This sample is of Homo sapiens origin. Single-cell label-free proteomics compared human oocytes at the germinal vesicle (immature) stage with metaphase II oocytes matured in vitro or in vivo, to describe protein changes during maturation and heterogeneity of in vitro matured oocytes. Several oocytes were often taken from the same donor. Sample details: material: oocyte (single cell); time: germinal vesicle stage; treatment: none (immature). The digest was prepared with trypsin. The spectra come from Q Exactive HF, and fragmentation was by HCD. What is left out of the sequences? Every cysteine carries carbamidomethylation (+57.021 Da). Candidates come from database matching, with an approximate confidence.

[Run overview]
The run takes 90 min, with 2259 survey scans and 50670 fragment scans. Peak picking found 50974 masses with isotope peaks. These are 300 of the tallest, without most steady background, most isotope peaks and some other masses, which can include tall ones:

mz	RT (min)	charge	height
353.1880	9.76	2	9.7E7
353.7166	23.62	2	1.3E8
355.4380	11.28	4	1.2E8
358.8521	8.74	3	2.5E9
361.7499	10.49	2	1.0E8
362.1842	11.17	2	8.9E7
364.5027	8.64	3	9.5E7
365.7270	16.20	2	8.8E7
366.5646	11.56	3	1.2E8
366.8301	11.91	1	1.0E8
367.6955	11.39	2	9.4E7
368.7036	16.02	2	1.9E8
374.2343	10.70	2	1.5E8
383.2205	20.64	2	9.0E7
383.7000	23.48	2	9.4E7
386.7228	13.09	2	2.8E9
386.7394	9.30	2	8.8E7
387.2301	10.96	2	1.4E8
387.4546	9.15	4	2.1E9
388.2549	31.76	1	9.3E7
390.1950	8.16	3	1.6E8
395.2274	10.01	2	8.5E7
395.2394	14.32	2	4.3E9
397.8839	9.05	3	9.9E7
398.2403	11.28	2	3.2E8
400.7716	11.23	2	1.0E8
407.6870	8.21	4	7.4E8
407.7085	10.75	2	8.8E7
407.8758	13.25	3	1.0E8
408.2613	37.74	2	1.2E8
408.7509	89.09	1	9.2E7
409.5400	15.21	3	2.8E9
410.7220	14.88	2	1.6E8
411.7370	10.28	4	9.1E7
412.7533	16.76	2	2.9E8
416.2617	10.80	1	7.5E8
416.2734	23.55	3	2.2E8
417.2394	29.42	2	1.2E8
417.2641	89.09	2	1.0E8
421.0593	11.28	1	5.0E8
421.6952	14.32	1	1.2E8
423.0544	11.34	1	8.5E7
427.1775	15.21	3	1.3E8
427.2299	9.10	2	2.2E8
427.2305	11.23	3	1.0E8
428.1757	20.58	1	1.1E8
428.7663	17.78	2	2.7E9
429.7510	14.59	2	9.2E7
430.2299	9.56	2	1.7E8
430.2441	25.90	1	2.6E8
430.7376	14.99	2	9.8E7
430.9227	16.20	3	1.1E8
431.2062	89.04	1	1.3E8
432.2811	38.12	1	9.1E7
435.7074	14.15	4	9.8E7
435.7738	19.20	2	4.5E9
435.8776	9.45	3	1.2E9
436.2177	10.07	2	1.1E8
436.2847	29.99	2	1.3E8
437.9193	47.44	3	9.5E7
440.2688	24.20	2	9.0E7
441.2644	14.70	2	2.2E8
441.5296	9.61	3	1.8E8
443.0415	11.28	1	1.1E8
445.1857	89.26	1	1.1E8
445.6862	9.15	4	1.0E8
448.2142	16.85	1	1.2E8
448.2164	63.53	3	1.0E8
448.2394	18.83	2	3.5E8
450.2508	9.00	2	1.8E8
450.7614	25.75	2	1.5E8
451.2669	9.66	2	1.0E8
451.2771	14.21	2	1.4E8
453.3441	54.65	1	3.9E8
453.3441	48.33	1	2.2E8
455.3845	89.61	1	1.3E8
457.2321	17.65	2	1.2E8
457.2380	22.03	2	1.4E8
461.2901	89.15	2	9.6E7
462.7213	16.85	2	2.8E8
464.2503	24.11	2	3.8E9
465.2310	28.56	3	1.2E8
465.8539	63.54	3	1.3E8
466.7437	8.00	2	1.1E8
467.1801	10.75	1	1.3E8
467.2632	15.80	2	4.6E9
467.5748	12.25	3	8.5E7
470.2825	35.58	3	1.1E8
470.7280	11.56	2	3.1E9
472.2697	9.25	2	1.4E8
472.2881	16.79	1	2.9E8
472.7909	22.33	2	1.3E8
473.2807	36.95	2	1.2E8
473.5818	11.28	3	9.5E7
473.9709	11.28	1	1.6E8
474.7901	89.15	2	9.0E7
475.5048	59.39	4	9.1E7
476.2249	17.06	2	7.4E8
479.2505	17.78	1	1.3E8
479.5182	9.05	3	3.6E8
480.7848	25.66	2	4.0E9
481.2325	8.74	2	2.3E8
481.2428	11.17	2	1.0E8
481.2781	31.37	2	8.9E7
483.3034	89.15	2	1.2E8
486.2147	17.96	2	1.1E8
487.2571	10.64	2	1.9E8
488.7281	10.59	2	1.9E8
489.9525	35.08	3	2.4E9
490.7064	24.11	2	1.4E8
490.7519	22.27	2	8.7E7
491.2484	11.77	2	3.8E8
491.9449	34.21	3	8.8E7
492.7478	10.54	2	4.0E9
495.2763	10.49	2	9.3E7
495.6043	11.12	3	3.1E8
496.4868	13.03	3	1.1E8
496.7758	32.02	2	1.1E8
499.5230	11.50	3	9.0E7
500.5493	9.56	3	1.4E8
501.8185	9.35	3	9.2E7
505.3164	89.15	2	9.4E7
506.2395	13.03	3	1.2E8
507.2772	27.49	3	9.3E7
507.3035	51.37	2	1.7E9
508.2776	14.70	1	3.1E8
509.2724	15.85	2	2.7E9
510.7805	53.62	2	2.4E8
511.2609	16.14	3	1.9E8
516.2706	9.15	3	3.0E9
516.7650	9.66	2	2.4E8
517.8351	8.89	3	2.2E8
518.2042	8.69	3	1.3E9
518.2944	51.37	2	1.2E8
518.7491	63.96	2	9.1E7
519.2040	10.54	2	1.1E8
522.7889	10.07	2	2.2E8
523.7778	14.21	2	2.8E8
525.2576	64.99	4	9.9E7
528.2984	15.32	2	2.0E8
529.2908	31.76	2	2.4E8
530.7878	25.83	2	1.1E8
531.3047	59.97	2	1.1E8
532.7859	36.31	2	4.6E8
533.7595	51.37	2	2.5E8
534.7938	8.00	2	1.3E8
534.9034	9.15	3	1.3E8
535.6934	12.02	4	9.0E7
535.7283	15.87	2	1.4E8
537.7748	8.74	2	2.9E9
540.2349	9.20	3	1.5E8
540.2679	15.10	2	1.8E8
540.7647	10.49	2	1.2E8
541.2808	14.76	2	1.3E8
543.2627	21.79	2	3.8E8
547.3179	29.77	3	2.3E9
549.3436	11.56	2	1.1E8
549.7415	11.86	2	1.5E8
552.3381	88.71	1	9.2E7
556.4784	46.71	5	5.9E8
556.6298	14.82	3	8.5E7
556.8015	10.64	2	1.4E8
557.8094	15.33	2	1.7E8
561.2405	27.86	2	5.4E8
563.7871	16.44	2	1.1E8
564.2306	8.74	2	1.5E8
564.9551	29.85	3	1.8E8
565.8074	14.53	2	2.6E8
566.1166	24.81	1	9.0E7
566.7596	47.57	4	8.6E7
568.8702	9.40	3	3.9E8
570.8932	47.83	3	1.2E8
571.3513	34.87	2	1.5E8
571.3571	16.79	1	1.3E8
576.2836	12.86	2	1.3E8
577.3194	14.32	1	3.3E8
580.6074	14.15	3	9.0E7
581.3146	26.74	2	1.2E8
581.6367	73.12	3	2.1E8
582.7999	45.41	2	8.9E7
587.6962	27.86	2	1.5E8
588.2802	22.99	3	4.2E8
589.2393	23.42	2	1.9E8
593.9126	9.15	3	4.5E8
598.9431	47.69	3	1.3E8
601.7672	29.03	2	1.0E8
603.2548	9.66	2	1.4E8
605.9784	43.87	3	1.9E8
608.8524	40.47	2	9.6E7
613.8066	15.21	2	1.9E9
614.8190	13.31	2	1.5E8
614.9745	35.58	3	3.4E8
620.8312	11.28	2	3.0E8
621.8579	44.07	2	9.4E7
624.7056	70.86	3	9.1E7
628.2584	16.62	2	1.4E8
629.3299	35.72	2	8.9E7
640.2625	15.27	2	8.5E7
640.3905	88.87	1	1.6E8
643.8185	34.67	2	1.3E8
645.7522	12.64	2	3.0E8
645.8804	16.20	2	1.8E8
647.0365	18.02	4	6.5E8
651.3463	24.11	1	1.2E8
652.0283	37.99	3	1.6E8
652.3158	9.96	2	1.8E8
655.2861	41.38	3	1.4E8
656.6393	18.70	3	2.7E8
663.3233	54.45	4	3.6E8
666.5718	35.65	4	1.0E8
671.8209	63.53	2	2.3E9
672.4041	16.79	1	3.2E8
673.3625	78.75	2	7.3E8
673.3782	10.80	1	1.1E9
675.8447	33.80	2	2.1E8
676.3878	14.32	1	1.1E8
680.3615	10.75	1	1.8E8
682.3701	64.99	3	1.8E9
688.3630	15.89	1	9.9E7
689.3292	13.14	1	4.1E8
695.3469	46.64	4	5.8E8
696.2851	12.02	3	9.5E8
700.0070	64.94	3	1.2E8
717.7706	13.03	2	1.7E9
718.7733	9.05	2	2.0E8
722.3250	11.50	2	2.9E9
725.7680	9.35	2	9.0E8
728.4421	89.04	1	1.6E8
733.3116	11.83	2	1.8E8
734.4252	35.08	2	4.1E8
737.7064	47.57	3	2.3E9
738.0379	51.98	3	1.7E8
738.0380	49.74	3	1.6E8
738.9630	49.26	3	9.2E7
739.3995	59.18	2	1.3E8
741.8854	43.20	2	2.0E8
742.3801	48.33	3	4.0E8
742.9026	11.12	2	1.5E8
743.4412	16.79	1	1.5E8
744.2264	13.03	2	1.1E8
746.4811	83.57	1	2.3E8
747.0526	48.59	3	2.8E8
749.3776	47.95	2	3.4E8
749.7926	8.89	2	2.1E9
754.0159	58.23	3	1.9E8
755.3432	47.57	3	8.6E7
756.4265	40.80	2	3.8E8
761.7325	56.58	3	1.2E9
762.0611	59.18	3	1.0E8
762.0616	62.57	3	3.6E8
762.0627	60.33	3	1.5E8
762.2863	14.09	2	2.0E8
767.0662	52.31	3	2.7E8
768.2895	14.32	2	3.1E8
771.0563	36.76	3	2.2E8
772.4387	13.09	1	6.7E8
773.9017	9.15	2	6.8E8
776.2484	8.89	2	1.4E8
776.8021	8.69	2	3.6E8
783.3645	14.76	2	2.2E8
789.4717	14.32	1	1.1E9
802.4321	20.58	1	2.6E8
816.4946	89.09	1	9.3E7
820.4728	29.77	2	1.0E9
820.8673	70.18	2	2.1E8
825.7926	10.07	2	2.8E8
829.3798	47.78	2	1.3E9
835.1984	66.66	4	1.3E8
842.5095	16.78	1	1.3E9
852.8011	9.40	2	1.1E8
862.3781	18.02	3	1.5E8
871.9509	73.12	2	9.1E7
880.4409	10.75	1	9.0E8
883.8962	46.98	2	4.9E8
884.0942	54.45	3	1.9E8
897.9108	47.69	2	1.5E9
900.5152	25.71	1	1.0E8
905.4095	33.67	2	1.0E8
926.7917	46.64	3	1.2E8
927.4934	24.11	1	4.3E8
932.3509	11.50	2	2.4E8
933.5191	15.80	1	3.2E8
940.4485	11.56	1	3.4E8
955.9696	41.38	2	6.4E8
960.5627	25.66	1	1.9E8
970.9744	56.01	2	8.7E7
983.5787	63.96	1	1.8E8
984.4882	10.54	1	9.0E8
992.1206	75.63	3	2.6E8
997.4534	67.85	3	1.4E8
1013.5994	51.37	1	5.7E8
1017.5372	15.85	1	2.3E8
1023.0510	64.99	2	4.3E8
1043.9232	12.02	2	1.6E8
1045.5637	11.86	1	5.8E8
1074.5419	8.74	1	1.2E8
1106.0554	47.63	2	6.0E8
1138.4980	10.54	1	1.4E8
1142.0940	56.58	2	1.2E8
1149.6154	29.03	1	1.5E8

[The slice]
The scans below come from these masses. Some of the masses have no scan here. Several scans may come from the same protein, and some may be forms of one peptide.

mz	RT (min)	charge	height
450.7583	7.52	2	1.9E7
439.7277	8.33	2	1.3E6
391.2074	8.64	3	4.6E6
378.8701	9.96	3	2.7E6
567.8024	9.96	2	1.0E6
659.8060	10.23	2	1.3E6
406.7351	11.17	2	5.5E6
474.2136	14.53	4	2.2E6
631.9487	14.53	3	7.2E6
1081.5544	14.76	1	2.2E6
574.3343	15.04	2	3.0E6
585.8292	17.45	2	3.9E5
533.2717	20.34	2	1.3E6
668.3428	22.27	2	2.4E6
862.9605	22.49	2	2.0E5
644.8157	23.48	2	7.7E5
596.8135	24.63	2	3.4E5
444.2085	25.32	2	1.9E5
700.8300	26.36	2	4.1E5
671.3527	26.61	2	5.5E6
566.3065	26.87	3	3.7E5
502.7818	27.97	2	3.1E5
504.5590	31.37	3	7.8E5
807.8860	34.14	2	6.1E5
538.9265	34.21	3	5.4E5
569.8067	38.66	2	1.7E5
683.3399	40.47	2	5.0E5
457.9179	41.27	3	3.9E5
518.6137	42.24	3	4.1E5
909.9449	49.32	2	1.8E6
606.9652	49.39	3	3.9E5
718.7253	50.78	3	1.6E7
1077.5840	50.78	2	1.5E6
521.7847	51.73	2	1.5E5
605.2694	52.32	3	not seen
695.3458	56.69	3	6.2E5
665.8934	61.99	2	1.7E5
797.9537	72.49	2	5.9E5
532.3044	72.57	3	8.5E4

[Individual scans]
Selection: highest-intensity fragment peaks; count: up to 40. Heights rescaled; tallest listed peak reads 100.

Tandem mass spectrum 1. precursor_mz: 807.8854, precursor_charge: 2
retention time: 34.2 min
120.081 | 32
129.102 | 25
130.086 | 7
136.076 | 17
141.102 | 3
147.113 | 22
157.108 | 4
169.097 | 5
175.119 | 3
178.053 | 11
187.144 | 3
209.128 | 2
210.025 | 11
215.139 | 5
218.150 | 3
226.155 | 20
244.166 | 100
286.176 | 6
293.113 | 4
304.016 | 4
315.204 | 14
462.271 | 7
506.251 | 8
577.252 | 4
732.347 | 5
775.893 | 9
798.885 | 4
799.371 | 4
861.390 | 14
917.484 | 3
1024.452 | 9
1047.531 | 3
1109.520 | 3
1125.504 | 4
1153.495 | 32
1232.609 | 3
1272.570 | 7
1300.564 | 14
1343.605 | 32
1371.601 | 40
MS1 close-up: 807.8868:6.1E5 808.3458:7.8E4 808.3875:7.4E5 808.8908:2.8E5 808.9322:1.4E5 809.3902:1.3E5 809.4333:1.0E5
Peptide: RWYPEEYEFAPK
Assignment confidence: 99%
Also possible: n/a
What each peak is: 120.081 [immonium F], 129.102 [y1-H2O], 130.086 [y1-NH3], 136.076 [immonium Y], 141.102 [internal-AP-CO], 147.113 [y1], 169.097 [internal-AP], 226.155 [y2-H2O], 244.166 [y2], 293.113 [internal-EY], 315.204 [y3], 462.271 [y4], 506.251 [b3], 577.252 [b8++], 732.347 [b5], 798.885 [p-H2O++], 799.371 [p-NH3++], 861.390 [b6], 1024.452 [b7], 1109.520 [y9], 1125.504 [a8], 1153.495 [b8], 1272.570 [y10], 1300.564 [b9], 1343.605 [a10], 1371.601 [b10]

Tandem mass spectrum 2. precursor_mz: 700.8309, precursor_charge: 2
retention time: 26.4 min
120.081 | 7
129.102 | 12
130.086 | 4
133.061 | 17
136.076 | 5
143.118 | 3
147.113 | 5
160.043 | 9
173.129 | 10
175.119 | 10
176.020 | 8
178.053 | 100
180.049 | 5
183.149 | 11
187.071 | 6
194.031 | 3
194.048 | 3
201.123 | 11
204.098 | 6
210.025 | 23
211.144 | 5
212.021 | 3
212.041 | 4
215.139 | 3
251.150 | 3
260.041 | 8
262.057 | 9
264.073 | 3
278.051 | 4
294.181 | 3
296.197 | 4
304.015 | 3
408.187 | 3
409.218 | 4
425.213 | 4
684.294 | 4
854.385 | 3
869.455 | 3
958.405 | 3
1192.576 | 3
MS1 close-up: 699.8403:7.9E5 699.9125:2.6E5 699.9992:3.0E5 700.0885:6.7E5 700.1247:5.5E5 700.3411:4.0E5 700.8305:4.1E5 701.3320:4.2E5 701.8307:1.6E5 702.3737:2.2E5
Peptide: LSLENCHLTEAN
Assignment confidence: 85%
Also possible: none of these, probability 15%
What each peak is: 133.061 [y1], 173.129 [a2], 187.071 [y2-NH3], 201.123 [b2], 204.098 [y2], 296.197 [b3-H2O], 854.385 [b7], 958.405 [y8]

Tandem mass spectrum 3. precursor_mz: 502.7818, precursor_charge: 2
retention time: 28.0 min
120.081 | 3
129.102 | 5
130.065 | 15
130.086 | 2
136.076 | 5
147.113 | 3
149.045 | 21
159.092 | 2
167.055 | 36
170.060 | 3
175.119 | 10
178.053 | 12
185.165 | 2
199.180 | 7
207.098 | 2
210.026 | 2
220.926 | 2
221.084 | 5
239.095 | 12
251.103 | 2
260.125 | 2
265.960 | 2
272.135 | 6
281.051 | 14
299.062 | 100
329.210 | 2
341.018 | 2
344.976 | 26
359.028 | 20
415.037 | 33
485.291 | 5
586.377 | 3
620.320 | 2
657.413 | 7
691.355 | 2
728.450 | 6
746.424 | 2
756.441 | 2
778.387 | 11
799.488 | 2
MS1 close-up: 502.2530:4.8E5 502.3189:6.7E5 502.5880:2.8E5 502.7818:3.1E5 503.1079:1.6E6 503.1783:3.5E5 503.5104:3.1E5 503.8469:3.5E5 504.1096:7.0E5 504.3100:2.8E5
Peptide: LLSASNMLR
Assignment confidence: 75%
Also possible: none of these, probability 25%
What each peak is: 175.119 [y1], 199.180 [a2], 620.320 [y5], 691.355 [y6], 778.387 [y7]

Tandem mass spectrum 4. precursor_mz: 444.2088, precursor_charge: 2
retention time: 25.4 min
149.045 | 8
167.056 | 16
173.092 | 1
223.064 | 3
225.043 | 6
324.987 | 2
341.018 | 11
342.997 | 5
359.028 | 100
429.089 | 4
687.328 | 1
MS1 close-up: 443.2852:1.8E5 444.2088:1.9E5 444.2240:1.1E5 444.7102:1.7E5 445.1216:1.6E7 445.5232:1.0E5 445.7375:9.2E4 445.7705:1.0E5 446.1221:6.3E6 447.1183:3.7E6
Peptide: AESFMFR
Assignment confidence: 60%
Also possible: none of these, probability 40%
What each peak is: 173.092 [a2], 687.328 [y5]

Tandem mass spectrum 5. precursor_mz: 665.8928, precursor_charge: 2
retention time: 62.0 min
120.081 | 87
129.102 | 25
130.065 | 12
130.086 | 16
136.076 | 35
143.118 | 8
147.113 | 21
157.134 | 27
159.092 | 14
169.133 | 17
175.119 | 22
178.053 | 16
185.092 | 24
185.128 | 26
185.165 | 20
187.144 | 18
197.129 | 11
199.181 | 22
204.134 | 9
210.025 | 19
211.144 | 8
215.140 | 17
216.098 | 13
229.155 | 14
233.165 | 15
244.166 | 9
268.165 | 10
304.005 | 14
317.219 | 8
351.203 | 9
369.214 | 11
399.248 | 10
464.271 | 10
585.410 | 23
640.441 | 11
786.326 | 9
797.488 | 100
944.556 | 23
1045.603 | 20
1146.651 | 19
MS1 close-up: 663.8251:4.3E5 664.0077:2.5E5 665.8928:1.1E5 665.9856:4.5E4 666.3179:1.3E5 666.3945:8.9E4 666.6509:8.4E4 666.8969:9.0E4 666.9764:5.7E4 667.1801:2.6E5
Peptide: ALTTFPDVVLVR
Assignment confidence: 99%
Also possible: n/a
What each peak is: 120.081 [immonium F], 157.134 [a2], 175.119 [y1], 185.128 [b2], 187.144 [internal-LT-CO], 197.129 [internal-LT-H2O], 215.140 [internal-LT], 268.165 [b3-H2O], 369.214 [b4-H2O], 399.248 [y7++], 464.271 [y8-NH3++], 585.410 [y5], 797.488 [y7], 944.556 [y8], 1045.603 [y9], 1146.651 [y10]

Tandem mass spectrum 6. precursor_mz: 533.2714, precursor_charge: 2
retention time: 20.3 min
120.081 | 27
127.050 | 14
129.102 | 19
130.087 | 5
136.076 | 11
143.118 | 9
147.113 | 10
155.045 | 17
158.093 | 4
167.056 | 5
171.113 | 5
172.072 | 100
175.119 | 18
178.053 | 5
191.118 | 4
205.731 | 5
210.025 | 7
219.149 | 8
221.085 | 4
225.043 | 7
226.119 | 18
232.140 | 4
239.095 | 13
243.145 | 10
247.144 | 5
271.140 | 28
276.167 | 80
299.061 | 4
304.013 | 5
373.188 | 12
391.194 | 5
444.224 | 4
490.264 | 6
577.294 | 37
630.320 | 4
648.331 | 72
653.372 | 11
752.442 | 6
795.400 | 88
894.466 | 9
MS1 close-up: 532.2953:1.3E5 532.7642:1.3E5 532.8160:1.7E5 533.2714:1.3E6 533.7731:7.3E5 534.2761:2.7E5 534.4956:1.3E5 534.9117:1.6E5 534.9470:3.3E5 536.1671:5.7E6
Peptide: GNVFASVDTR
Assignment confidence: 99%
Also possible: n/a
What each peak is: 120.081 [immonium F], 155.045 [b2-NH3], 158.093 [y1-NH3], 172.072 [b2], 175.119 [y1], 219.149 [internal-VF-CO], 243.145 [a3], 247.144 [internal-VF], 271.140 [b3], 276.167 [y2], 373.188 [y3-H2O], 391.194 [y3], 490.264 [y4], 577.294 [y5], 630.320 [y6-H2O], 648.331 [y6], 795.400 [y7], 894.466 [y8]

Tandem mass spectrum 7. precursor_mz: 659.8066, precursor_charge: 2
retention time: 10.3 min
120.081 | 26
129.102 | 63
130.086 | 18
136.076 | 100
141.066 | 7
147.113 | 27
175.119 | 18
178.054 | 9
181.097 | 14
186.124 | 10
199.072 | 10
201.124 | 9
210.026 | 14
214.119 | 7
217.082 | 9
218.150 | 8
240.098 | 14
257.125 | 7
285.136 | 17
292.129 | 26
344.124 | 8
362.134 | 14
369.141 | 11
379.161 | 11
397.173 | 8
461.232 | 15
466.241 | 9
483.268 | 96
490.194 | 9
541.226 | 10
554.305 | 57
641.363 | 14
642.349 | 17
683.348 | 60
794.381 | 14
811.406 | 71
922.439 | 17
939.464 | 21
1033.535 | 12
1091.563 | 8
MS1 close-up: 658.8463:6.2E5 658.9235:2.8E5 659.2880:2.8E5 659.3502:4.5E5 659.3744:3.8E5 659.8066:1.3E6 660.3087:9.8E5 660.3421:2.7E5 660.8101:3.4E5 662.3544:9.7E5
Peptide: ESYQQEAPGGPR
Assignment confidence: 99%
Also possible: n/a
What each peak is: 136.076 [immonium Y], 175.119 [y1], 199.072 [b2-H2O], 217.082 [b2], 257.125 [internal-QQ], 292.129 [internal-YQ], 362.134 [b3-H2O], 379.161 [internal-SYQ], 461.232 [y9-H2O++], 466.241 [y5-NH3], 483.268 [y5], 490.194 [b4-H2O], 554.305 [y6], 683.348 [y7], 794.381 [y8-NH3], 811.406 [y8], 922.439 [y9-NH3], 939.464 [y9]

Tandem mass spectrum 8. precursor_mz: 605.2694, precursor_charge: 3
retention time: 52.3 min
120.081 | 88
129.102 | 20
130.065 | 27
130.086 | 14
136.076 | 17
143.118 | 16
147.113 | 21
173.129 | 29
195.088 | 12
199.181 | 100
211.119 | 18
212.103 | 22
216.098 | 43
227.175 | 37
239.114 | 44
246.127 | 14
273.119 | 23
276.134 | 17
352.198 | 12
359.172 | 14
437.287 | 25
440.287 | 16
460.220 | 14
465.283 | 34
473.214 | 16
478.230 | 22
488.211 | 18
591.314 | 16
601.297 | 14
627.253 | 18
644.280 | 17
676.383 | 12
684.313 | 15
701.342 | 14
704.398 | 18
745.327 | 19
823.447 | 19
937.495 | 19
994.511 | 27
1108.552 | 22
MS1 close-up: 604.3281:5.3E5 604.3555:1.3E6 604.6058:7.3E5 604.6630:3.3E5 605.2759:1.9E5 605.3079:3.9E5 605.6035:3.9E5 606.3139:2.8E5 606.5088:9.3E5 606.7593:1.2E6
Peptide: no reliable match

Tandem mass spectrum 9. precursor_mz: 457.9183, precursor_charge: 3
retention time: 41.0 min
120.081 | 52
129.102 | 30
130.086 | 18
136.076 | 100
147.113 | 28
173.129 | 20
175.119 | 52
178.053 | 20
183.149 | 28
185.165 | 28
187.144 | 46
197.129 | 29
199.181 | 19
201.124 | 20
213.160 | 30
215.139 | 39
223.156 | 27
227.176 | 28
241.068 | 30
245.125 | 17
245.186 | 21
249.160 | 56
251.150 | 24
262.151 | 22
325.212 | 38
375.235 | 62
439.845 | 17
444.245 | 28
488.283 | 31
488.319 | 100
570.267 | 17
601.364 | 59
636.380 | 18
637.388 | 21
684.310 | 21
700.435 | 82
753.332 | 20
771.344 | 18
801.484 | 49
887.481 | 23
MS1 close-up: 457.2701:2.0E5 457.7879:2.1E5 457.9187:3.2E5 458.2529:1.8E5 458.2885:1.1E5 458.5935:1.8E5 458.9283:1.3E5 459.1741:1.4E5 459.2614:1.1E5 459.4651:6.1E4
Peptide: HIFDGNSLLLSR
Assignment confidence: 99%
Also possible: n/a
What each peak is: 120.081 [immonium F], 175.119 [y1], 223.156 [a2], 245.125 [y2-NH3], 251.150 [b2], 262.151 [y2], 375.235 [y3], 488.319 [y4], 570.267 [b5], 684.310 [b6], 753.332 [b7-H2O], 771.344 [b7]

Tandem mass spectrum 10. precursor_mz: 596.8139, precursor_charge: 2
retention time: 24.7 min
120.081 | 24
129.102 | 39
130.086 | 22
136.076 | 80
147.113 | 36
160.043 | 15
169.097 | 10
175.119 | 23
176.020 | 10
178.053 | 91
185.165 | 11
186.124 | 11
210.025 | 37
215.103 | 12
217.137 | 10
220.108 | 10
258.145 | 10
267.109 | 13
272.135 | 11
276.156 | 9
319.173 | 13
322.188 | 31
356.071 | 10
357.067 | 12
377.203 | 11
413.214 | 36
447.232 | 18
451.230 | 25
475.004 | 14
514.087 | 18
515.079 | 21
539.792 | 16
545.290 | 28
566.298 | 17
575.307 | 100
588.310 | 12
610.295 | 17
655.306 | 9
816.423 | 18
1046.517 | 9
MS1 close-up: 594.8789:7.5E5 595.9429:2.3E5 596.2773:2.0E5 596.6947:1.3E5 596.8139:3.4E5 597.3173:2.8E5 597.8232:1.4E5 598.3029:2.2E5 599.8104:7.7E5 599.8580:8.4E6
Peptide: NPQLIIDTEK with a sodium ion in place of a proton (+21.982 Da); the site is not settled
Assignment confidence: 40%
Also possible: MRQASKNTEK, probability 10%; none of these, probability 50%
More than one peptide fits the precursor and some of the fragments.
What each peak is, taking the likeliest candidate: 129.102 [y1-H2O], 130.086 [y1-NH3], 147.113 [y1], 258.145 [y2-H2O], 276.156 [y2], 377.203 [y3], 539.792 [y9++], 816.423 [b7], 1046.517 [b9]

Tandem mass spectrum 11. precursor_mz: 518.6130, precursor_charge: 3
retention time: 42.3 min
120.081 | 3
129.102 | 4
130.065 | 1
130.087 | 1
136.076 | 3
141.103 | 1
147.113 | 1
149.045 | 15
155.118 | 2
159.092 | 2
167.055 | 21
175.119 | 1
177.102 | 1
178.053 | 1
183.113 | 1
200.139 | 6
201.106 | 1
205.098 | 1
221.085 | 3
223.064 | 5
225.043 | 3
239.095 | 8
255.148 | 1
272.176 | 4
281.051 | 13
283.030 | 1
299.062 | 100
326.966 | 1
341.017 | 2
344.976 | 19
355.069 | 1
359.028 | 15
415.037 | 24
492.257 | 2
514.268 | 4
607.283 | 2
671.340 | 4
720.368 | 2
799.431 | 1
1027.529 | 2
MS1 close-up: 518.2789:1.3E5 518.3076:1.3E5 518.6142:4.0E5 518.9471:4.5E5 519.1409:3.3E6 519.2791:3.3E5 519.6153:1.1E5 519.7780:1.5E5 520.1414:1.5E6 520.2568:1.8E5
Peptide: NIWIPMKPYYTK
Assignment confidence: 90%
Also possible: n/a
What each peak is: 129.102 [y1-H2O], 130.087 [y1-NH3], 136.076 [immonium Y], 147.113 [y1], 159.092 [immonium W], 200.139 [a2], 514.268 [y8++], 671.340 [y5], 799.431 [y6], 1027.529 [y8]

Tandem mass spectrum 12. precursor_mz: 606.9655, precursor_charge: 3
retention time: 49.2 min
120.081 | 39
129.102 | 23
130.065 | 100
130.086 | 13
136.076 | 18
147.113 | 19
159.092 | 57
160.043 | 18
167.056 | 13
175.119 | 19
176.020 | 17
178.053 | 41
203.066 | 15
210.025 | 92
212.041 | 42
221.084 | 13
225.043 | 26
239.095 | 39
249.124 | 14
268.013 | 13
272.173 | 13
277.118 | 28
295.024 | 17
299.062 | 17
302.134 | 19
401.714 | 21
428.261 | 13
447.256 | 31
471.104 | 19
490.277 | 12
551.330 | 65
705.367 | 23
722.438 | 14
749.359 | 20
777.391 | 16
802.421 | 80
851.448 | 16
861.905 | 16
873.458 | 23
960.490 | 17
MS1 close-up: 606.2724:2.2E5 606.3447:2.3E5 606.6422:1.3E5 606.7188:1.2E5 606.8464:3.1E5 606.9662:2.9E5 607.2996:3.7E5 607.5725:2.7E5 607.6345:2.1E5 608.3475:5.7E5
Peptide: SDVASVNWSAPSQAFPR
Assignment confidence: 99%
Also possible: n/a
What each peak is: 120.081 [immonium F], 159.092 [immonium W], 175.119 [y1], 203.066 [b2], 272.173 [y2], 302.134 [b3], 401.714 [y7++], 490.277 [y4], 705.367 [y6], 802.421 [y7], 873.458 [y8], 960.490 [y9]

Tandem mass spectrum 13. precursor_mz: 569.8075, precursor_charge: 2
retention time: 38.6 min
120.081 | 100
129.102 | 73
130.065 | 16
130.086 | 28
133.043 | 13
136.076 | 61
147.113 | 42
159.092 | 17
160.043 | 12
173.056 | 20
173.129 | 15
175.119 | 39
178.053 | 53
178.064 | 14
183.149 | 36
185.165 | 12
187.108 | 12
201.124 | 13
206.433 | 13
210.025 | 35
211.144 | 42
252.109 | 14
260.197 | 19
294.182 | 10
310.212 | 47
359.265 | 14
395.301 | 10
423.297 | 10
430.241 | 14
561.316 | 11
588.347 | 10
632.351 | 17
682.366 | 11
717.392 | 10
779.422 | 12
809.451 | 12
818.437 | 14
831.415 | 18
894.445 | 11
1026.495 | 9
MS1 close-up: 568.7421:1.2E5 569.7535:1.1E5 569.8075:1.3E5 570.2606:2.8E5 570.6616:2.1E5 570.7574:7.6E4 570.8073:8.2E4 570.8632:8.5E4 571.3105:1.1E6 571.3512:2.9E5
Peptide: HNLGIFYFK
Assignment confidence: 99%
Also possible: n/a
What each peak is: 120.081 [immonium F], 129.102 [y1-H2O], 130.086 [y1-NH3], 136.076 [immonium Y], 147.113 [y1], 252.109 [b2], 294.182 [y2], 682.366 [b6], 717.392 [y5]

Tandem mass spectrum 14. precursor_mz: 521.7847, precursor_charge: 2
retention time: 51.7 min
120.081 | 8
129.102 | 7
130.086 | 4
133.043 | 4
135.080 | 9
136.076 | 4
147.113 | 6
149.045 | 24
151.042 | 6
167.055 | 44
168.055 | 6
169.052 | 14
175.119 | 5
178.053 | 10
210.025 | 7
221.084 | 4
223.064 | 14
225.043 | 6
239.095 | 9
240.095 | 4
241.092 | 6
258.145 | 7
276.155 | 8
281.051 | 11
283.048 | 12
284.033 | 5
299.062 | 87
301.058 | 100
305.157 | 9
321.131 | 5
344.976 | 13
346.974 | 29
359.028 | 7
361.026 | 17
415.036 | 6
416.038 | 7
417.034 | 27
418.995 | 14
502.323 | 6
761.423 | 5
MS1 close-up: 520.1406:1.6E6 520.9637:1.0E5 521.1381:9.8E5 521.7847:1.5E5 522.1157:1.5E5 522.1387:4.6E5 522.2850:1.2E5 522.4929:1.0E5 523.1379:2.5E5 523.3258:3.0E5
Peptide: [Gln->pyro-Glu]-QAVCVLIEK
Assignment confidence: 90%
Also possible: n/a
What each peak is: 129.102 [y1-H2O], 130.086 [y1-NH3], 133.043 [immonium C(cam)], 147.113 [y1], 258.145 [y2-H2O], 276.155 [y2], 502.323 [y4], 761.423 [y6]

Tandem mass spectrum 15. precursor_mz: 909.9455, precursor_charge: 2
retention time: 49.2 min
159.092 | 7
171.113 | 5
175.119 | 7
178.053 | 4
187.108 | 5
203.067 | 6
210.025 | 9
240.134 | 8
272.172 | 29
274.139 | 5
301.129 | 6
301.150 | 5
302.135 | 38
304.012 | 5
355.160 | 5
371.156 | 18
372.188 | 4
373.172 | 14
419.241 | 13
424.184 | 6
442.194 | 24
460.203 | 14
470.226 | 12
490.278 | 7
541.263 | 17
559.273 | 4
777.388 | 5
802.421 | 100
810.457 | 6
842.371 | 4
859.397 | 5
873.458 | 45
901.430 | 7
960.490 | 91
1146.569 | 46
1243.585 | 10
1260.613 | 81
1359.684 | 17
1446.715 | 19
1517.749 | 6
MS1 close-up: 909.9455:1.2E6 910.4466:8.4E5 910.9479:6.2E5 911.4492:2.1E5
The same neutral mass as scan 12, in a different charge state and at about the same time. The peaks in common include that scan's b2, b3, y1, y2, y4, y7, y8 and y9.
Peptide: SDVASVNWSAPSQAFPR
Assignment confidence: 99%
Also possible: n/a
What each peak is: 159.092 [immonium W], 171.113 [internal-VA], 175.119 [y1], 187.108 [internal-SV], 203.067 [b2], 272.172 [y2], 274.139 [a3], 301.129 [internal-NW], 301.150 [internal-SVN], 302.135 [b3], 355.160 [b4-H2O], 372.188 [internal-ASVN], 373.172 [b4], 419.241 [y3], 442.194 [b5-H2O], 460.203 [b5], 490.278 [y4], 541.263 [b6-H2O], 559.273 [b6], 802.421 [y7], 842.371 [b8-NH3], 859.397 [b8], 873.458 [y8], 901.430 [p-NH3++], 960.490 [y9], 1146.569 [y10], 1243.585 [y11-NH3], 1260.613 [y11], 1359.684 [y12], 1446.715 [y13], 1517.749 [y14]

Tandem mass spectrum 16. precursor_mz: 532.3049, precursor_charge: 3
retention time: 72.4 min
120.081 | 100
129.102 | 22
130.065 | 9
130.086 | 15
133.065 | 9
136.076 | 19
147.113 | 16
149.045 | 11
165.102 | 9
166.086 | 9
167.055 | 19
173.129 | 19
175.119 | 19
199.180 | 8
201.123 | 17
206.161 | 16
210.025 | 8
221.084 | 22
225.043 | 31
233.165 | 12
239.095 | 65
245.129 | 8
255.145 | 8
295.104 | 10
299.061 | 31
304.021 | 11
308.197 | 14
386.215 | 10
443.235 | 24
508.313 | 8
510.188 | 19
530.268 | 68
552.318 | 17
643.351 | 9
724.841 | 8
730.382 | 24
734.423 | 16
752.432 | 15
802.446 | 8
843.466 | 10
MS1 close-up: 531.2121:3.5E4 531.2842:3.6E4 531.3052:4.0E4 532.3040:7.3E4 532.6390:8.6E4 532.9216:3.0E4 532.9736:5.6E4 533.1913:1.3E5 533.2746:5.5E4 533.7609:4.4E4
Peptide: ISPPLPFLSLSGGGPR
Assignment confidence: 99%
Also possible: n/a
What each peak is: 120.081 [immonium F], 165.102 [y3++], 173.129 [a2], 175.119 [y1], 201.123 [b2], 245.129 [internal-PF], 255.145 [y2-NH3], 308.197 [internal-PPL], 386.215 [y4], 443.235 [y5], 508.313 [b5], 530.268 [y6], 552.318 [internal-PPLPF], 643.351 [y7], 730.382 [y8], 734.423 [b7-H2O], 752.432 [b7], 843.466 [y9]

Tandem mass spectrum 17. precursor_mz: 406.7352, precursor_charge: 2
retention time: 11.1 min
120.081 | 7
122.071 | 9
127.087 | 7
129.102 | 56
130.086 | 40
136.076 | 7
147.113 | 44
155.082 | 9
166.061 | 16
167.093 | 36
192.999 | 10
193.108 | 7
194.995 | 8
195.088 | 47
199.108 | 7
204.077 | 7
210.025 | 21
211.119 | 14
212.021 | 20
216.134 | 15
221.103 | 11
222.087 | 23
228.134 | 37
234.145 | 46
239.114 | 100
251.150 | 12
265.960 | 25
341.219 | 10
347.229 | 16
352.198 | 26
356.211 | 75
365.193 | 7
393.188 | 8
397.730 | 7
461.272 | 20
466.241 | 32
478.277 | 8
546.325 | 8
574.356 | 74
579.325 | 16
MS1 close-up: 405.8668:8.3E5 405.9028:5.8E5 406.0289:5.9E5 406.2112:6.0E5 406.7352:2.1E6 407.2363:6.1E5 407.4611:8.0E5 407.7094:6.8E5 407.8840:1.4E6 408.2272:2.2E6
Peptide: HNITSLK
Assignment confidence: 30%
Also possible: THSGILGK, probability 15%; HNITLSK, probability 15%; none of these, probability 40%
What each peak is, taking the likeliest candidate: 129.102 [y1-H2O], 130.086 [y1-NH3], 147.113 [y1], 347.229 [y3], 365.193 [b3], 397.730 [p-H2O++], 466.241 [b4]

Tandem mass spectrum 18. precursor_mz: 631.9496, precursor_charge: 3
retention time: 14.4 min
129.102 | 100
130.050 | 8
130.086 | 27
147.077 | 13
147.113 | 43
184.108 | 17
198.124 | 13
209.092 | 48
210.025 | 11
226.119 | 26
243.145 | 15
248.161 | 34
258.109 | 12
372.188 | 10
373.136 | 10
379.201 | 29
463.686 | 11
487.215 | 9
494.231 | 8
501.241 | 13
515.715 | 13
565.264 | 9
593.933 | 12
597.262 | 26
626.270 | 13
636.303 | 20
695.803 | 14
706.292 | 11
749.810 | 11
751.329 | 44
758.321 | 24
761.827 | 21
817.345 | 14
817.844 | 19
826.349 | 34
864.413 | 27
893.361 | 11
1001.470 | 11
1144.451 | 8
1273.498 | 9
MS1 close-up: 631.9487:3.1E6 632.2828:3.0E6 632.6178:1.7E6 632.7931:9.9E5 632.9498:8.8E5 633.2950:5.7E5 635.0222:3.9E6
Peptide: NKEDQYDHLDAADMTK
Assignment confidence: 99%
Also possible: n/a
What each peak is: 129.102 [y1-H2O], 130.086 [y1-NH3], 147.113 [y1], 226.119 [b2-NH3], 243.145 [b2], 248.161 [y2], 258.109 [internal-DAA], 372.188 [b3], 373.136 [internal-EDQ], 379.201 [y3], 487.215 [b4], 494.231 [y4], 501.241 [y9++], 515.715 [b8++], 565.264 [y5], 593.933 [y15+++], 597.262 [b5-H2O], 626.270 [p-NH3+++], 636.303 [y6], 695.803 [y12-NH3++], 749.810 [b13-NH3++], 751.329 [y7], 758.321 [b13++], 761.827 [y13++], 817.345 [y14-H2O++], 817.844 [y14-H2O++ isotope], 826.349 [y14++], 864.413 [y8], 893.361 [b7], 1001.470 [y9]

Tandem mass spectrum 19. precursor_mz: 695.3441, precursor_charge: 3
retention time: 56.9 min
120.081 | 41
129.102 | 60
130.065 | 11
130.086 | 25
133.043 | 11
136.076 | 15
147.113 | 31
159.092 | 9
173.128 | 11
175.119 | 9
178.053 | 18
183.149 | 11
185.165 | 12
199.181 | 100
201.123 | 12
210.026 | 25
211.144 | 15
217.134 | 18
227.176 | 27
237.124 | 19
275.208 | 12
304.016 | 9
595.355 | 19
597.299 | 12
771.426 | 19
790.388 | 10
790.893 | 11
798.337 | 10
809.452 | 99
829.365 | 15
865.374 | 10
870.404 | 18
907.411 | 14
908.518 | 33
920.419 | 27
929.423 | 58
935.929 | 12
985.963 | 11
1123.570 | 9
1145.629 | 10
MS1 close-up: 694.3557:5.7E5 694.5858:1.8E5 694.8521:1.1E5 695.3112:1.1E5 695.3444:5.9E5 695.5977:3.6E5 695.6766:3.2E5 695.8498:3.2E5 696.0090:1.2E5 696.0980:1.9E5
Peptide: LISLTDENALSGNEELTVK and a potassium ion in place of a proton (+37.956 Da), position not fixed by the fragments
Assignment confidence: 40%
Also possible: none of these, probability 60%
What each peak is: 129.102 [y1-H2O], 130.086 [y1-NH3], 147.113 [y1], 199.181 [a2], 227.176 [b2], 829.365 [y15++], 920.419 [y17-H2O++], 929.423 [y17++], 985.963 [y18++]

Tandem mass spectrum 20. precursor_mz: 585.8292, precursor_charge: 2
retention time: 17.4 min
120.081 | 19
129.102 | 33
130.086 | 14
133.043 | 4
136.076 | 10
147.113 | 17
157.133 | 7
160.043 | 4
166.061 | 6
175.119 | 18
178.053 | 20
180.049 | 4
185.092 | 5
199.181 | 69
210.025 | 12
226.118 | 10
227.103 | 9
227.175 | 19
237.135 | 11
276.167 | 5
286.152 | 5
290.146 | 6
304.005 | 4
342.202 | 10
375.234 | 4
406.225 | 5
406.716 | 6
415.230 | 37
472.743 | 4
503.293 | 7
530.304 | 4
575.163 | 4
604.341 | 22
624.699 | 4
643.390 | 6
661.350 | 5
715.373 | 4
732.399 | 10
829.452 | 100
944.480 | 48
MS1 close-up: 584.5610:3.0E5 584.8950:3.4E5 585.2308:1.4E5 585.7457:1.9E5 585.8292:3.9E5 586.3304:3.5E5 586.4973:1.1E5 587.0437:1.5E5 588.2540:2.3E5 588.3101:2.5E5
Peptide: LIDPQTQVTR
Assignment confidence: 99%
Also possible: n/a
What each peak is: 175.119 [y1], 199.181 [a2], 226.118 [internal-PQ], 227.175 [b2], 276.167 [y2], 342.202 [b3], 375.234 [y3], 406.225 [y7-H2O++], 406.716 [y7-NH3++], 415.230 [y7++], 472.743 [y8++], 503.293 [y4], 604.341 [y5], 715.373 [y6-NH3], 732.399 [y6], 829.452 [y7], 944.480 [y8]

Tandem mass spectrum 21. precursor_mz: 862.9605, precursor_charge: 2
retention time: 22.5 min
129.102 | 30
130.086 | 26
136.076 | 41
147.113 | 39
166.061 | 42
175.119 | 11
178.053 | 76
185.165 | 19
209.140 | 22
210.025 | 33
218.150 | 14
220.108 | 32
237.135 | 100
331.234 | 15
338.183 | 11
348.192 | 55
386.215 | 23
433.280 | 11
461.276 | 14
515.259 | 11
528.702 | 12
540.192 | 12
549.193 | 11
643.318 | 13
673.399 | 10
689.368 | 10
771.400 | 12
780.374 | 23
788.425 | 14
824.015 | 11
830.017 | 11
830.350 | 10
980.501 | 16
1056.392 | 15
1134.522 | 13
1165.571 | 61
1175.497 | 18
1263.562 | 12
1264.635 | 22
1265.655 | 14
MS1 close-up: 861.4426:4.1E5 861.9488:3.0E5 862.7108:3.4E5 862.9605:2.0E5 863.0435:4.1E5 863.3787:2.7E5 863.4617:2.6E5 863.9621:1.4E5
Peptide: LAYLVGQSIHQEPNR
Assignment confidence: 99%
Also possible: n/a
What each peak is: 136.076 [immonium Y], 175.119 [y1], 338.183 [internal-SIH], 348.192 [b3], 386.215 [y3], 433.280 [a4], 461.276 [b4], 515.259 [y4], 643.318 [y5], 689.368 [y12++], 780.374 [y6], 1165.571 [y10], 1264.635 [y11]

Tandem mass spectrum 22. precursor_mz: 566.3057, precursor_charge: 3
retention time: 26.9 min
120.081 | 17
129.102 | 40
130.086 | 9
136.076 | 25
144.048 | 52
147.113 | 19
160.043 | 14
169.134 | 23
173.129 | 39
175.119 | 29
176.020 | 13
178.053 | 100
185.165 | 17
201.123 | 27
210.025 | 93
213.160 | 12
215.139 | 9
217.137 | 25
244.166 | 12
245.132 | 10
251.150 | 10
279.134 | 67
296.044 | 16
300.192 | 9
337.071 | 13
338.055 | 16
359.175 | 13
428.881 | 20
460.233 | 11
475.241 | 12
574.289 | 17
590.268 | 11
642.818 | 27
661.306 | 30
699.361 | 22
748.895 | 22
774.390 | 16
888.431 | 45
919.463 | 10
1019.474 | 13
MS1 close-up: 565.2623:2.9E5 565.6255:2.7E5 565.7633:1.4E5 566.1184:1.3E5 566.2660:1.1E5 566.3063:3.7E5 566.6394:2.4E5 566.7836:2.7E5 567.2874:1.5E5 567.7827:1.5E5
Peptide: TVVLHIDGLDDTSRR
Assignment confidence: 90%
Also possible: n/a
What each peak is: 173.129 [a2], 175.119 [y1], 201.123 [b2], 251.150 [y4-H2O++], 300.192 [b3], 460.233 [y8++], 574.289 [y10++], 642.818 [y11++], 699.361 [y12++], 748.895 [y13++], 919.463 [y8]

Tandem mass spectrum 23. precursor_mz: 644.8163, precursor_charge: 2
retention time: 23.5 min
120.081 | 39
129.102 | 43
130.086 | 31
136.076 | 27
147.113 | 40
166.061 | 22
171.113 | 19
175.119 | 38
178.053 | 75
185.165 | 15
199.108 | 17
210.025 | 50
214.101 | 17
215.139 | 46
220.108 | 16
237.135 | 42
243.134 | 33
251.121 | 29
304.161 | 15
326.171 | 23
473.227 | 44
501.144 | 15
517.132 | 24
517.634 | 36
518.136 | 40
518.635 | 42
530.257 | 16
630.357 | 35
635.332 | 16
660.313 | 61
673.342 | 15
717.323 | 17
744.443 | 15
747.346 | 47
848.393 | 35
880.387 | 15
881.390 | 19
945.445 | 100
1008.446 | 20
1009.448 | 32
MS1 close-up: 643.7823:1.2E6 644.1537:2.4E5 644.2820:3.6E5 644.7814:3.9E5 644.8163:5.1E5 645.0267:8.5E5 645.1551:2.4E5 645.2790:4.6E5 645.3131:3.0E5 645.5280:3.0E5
Peptide: ELTPTSPDCLR
Assignment confidence: 99%
Also possible: n/a
What each peak is: 175.119 [y1], 215.139 [a2], 243.134 [b2], 326.171 [b3-H2O], 473.227 [y8++], 660.313 [y5], 747.346 [y6], 848.393 [y7], 945.445 [y8]

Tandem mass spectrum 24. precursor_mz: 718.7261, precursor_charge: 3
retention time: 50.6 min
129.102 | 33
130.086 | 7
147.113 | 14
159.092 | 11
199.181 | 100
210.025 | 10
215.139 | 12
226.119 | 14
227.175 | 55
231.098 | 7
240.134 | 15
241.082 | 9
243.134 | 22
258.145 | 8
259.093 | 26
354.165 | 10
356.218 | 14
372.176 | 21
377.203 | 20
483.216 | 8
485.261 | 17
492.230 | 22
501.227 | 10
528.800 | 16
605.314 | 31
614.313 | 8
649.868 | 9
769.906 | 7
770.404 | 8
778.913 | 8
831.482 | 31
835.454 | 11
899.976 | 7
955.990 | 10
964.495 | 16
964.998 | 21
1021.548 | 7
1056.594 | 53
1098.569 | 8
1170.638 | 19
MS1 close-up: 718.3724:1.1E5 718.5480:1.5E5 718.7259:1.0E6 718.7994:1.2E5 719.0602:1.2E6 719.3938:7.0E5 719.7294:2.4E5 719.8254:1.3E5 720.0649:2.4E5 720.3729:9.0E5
Peptide: LLEEIEEKNPQLIIDTEK
Assignment confidence: 99%
Also possible: n/a
What each peak is: 129.102 [y1-H2O], 130.086 [y1-NH3], 147.113 [y1], 199.181 [a2], 215.139 [internal-LE-CO], 226.119 [internal-PQ], 227.175 [b2], 231.098 [internal-TE], 241.082 [internal-EE-H2O], 243.134 [internal-LE], 258.145 [y2-H2O], 259.093 [internal-EE], 354.165 [internal-LEE-H2O], 356.218 [b3], 372.176 [internal-LEE], 377.203 [y3], 485.261 [b4], 492.230 [y4], 501.227 [internal-EEKN], 528.800 [y9++], 605.314 [y5], 649.868 [y11++], 769.906 [y13-H2O++], 770.404 [y13-NH3++], 778.913 [y13++], 831.482 [y7], 835.454 [y14++], 899.976 [y15++], 955.990 [y16-NH3++], 964.495 [y16++], 964.998 [y16++ isotope], 1056.594 [y9], 1098.569 [b9], 1170.638 [y10]

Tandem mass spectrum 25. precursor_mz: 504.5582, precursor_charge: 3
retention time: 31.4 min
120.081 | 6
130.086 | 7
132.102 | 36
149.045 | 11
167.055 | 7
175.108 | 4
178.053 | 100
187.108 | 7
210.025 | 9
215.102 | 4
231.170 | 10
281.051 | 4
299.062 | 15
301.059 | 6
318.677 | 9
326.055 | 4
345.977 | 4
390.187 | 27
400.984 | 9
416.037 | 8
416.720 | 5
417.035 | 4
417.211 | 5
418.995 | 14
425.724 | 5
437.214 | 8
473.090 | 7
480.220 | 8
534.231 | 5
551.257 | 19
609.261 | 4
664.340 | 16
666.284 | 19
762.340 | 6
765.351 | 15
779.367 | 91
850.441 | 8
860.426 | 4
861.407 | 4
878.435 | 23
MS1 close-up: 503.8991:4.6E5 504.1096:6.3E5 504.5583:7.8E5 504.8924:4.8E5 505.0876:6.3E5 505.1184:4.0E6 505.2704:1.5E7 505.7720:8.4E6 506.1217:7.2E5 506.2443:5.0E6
Peptide: no peptide assigned

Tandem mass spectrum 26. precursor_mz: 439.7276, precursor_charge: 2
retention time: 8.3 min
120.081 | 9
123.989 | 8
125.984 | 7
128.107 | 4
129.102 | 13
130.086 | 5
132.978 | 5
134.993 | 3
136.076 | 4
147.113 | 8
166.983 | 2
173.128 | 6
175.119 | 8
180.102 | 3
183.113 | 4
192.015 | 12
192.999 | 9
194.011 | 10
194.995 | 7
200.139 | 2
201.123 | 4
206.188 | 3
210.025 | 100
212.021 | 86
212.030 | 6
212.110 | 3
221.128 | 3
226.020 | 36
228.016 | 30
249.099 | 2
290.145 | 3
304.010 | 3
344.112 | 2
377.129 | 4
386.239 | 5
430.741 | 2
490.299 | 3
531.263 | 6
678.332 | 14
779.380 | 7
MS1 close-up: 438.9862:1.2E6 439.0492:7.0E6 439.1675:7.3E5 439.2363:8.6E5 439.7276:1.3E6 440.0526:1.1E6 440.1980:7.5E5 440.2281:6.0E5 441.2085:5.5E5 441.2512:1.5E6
Peptide: VTFNNQR
Assignment confidence: 90%
Also possible: n/a
What each peak is: 120.081 [immonium F], 173.128 [a2], 175.119 [y1], 183.113 [b2-H2O], 201.123 [b2], 531.263 [y4], 678.332 [y5], 779.380 [y6]

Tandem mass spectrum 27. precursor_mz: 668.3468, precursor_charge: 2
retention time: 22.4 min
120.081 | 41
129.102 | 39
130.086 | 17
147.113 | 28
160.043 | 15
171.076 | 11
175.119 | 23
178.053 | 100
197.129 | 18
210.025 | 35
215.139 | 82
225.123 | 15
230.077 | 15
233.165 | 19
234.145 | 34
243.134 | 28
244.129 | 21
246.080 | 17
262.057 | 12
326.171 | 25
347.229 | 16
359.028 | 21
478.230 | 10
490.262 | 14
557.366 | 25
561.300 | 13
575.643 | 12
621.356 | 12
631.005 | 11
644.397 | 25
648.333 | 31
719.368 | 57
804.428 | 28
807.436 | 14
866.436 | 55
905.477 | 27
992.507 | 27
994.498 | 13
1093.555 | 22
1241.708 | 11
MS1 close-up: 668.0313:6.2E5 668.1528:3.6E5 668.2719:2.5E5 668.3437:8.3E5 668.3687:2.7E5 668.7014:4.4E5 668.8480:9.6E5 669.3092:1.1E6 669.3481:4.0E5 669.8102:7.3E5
Peptide: ELTSTCSPIISK
Assignment confidence: 99%
Also possible: n/a
What each peak is: 129.102 [y1-H2O], 130.086 [y1-NH3], 147.113 [y1], 215.139 [a2], 225.123 [b2-H2O], 234.145 [y2], 243.134 [b2], 326.171 [b3-H2O], 347.229 [y3], 557.366 [y5], 644.397 [y6], 804.428 [y7], 905.477 [y8], 992.507 [y9], 1093.555 [y10]

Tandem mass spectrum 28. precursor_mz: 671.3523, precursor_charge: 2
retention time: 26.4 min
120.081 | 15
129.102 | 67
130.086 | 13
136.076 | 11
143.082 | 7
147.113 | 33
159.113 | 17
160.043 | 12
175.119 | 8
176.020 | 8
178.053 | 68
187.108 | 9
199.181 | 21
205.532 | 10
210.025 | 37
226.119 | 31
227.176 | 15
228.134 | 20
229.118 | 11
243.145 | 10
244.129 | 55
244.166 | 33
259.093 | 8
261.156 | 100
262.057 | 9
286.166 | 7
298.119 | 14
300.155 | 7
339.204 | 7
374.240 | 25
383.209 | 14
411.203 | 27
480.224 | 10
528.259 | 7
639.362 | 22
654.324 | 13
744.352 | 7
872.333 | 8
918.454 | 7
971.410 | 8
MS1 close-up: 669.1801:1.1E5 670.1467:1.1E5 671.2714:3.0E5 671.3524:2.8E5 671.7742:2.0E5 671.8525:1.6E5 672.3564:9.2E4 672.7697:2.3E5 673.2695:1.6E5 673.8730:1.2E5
Peptide: LLEEIEEKNPQ
Assignment confidence: 50%
Also possible: none of these, probability 50%
What each peak is: 199.181 [a2], 226.119 [y2-H2O], 227.176 [b2], 244.129 [y2], 744.352 [y6]

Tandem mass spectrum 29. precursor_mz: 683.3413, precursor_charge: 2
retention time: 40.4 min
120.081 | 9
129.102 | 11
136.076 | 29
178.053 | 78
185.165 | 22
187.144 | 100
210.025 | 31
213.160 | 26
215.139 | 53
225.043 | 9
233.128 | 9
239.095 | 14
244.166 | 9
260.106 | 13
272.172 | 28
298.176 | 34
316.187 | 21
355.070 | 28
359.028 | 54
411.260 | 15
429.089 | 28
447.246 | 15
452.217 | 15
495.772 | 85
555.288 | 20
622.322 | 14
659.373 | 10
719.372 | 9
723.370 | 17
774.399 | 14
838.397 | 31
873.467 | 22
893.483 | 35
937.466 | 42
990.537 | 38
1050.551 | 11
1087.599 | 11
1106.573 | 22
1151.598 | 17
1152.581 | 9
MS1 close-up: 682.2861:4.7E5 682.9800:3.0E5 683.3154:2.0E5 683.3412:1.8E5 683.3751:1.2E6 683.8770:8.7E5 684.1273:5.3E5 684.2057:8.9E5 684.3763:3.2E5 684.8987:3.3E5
Peptide: no reliable match

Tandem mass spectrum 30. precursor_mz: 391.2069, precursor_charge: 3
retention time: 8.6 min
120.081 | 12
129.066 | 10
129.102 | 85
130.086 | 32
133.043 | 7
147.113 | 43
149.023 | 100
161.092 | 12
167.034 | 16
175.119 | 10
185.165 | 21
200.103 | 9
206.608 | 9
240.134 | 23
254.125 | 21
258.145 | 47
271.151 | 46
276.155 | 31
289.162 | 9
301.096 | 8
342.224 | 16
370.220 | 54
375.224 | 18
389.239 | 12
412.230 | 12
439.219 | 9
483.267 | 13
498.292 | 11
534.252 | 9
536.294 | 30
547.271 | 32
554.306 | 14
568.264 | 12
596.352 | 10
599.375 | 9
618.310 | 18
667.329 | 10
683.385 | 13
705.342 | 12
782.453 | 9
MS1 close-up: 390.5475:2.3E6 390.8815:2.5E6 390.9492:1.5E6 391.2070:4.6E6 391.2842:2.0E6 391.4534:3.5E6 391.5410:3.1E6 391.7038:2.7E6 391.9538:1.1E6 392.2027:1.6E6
Peptide: NRVPSAGDVEK
Assignment confidence: 99%
Also possible: n/a
What each peak is: 129.066 [internal-AG], 129.102 [y1-H2O], 130.086 [y1-NH3], 147.113 [y1], 254.125 [b2-NH3], 258.145 [y2-H2O], 271.151 [b2], 276.155 [y2], 342.224 [a3], 370.220 [b3], 375.224 [y3], 536.294 [b5-H2O], 547.271 [y5], 554.306 [b5], 618.310 [y6], 705.342 [y7]

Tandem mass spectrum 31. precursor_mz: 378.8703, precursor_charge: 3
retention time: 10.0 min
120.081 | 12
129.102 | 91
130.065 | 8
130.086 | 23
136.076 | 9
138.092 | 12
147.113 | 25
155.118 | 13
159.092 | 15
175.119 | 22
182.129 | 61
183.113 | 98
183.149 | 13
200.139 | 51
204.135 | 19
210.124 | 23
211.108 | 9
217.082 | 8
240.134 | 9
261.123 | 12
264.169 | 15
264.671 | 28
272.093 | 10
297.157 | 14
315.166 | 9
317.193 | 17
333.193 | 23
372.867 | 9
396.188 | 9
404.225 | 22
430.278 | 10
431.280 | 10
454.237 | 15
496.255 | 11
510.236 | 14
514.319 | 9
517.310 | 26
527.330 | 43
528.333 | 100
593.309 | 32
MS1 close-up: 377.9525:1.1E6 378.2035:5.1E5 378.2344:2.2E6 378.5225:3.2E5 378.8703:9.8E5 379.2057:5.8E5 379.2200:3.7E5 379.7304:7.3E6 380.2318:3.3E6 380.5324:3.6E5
Peptide: QVGEKPYWK
Assignment confidence: 99%
Also possible: n/a
What each peak is: 129.102 [y1-H2O], 130.086 [y1-NH3], 136.076 [immonium Y], 147.113 [y1], 159.092 [immonium W], 200.139 [a2], 210.124 [b2-H2O], 211.108 [b2-NH3], 297.157 [y4++], 315.166 [internal-GEK], 333.193 [y2], 372.867 [p-H2O+++], 396.188 [b4-H2O], 454.237 [y7++], 496.255 [y3], 593.309 [y4]

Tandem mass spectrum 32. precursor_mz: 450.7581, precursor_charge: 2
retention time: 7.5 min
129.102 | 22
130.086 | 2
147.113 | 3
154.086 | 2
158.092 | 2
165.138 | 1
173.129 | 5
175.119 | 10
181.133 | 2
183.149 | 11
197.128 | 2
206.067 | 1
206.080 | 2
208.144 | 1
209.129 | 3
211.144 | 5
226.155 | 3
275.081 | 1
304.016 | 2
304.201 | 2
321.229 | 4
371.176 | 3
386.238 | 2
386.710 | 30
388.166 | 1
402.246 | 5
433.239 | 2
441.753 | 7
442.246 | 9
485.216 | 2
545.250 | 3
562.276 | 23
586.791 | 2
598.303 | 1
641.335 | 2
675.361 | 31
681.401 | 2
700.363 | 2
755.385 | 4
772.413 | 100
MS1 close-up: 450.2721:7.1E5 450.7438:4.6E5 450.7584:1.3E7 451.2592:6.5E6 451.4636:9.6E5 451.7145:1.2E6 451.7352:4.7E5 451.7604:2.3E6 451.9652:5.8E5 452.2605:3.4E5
Peptide: KPLCNLR
Assignment confidence: 99%
Also possible: n/a
What each peak is: 158.092 [y1-NH3], 175.119 [y1], 183.149 [internal-PL-CO], 208.144 [b2-H2O], 209.129 [b2-NH3], 211.144 [internal-PL], 226.155 [b2], 275.081 [internal-CN], 321.229 [b3-H2O], 371.176 [internal-PLC], 386.710 [y6++], 388.166 [internal-LCN], 402.246 [y3], 441.753 [p-H2O++], 442.246 [p-NH3++], 485.216 [internal-PLCN], 545.250 [y4-NH3], 562.276 [y4], 598.303 [internal-PLCNL], 675.361 [y5], 755.385 [y6-NH3], 772.413 [y6]

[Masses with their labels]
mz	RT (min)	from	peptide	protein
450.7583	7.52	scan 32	KPLCNLR	NLRP2
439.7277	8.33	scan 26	VTFNNQR	CPEB1
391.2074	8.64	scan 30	NRVPSAGDVEK	TOMM34
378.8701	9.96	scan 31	QVGEKPYWK	TXNDC17
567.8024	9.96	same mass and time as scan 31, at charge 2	QVGEKPYWK	TXNDC17
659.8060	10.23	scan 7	ESYQQEAPGGPR	PIWIL3
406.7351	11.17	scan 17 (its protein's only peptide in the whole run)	HNITSLK (only a guess)	EDDM13, if the peptide is right (rests on one peptide)
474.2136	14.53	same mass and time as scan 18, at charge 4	NKEDQYDHLDAADMTK	HSPA4
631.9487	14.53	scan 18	NKEDQYDHLDAADMTK	HSPA4
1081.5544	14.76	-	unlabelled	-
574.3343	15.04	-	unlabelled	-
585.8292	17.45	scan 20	LIDPQTQVTR	APPL1
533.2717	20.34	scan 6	GNVFASVDTR	DDX4
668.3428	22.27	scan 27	ELTSTCSPIISK	HSPA4
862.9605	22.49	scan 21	LAYLVGQSIHQEPNR	PIWIL3
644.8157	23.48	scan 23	ELTPTSPDCLR	PIWIL3
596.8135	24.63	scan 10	NPQLIIDTEK + a sodium ion in place of a proton (+21.982 Da) (site open) (only a guess)	NLRP2, if the peptide is right
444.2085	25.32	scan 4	AESFMFR (uncertain)	MTAP, if the peptide is right
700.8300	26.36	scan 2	LSLENCHLTEAN	NLRP2
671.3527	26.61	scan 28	LLEEIEEKNPQ (uncertain)	NLRP2, if the peptide is right
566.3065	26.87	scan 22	TVVLHIDGLDDTSRR	ARMC1
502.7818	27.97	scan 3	LLSASNMLR (uncertain)	IDH3B, if the peptide is right
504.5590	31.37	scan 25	unlabelled	-
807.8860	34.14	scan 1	RWYPEEYEFAPK	REXO2
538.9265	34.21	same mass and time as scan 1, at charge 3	RWYPEEYEFAPK	REXO2
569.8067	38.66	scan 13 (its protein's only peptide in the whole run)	HNLGIFYFK	CNOT10 (rests on one peptide)
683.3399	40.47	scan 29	unlabelled	-
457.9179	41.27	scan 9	HIFDGNSLLLSR	PIWIL3
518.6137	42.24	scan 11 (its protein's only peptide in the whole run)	NIWIPMKPYYTK	ATP5MJ (rests on one peptide)
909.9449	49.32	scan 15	SDVASVNWSAPSQAFPR	TBCD
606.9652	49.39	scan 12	SDVASVNWSAPSQAFPR	TBCD
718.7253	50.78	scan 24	LLEEIEEKNPQLIIDTEK	NLRP2
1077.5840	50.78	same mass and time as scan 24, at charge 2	LLEEIEEKNPQLIIDTEK	NLRP2
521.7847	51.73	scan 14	[Gln->pyro-Glu]-QAVCVLIEK	TBCD
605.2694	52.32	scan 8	unlabelled	-
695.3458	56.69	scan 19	LISLTDENALSGNEELTVK and a potassium ion in place of a proton (+37.956 Da), position not fixed by the fragments (only a guess)	HSP90B1, if the peptide is right
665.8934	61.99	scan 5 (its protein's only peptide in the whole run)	ALTTFPDVVLVR	RIMKLA (rests on one peptide)
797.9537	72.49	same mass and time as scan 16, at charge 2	ISPPLPFLSLSGGGPR	CPEB1
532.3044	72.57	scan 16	ISPPLPFLSLSGGGPR	CPEB1

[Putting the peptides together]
- Scans 2, 24 and 32: 3 peptides of NACHT, LRR and PYD domains-containing protein 2 (NLRP2, Q9NX02). These scans cover residues 845-856, 951-957 and 1030-1047 of its 1062 residues. Scans 10 and 28 may belong here too.
- Scans 7, 9, 21 and 23: 4 peptides of Piwi-like protein 3 (PIWIL3, Q7Z3Z3). These scans cover residues 17-28, 174-185, 213-223 and 859-873 of its 882 residues.
- Scans 12, 14 and 15: 2 peptides of Tubulin-specific chaperone D (TBCD, Q9BTW9). These scans cover residues 678-686 and 952-968 of its 1192 residues.
- Scans 16 and 26: 2 peptides of Cytoplasmic polyadenylation element-binding protein 1 (CPEB1, Q9BZB8). These scans cover residues 207-222 and 476-482 of its 566 residues.
- Scans 18 and 27: 2 peptides of Heat shock 70 kDa protein 4 (HSPA4, P34932). These scans cover residues 718-733 and 774-785 of its 840 residues.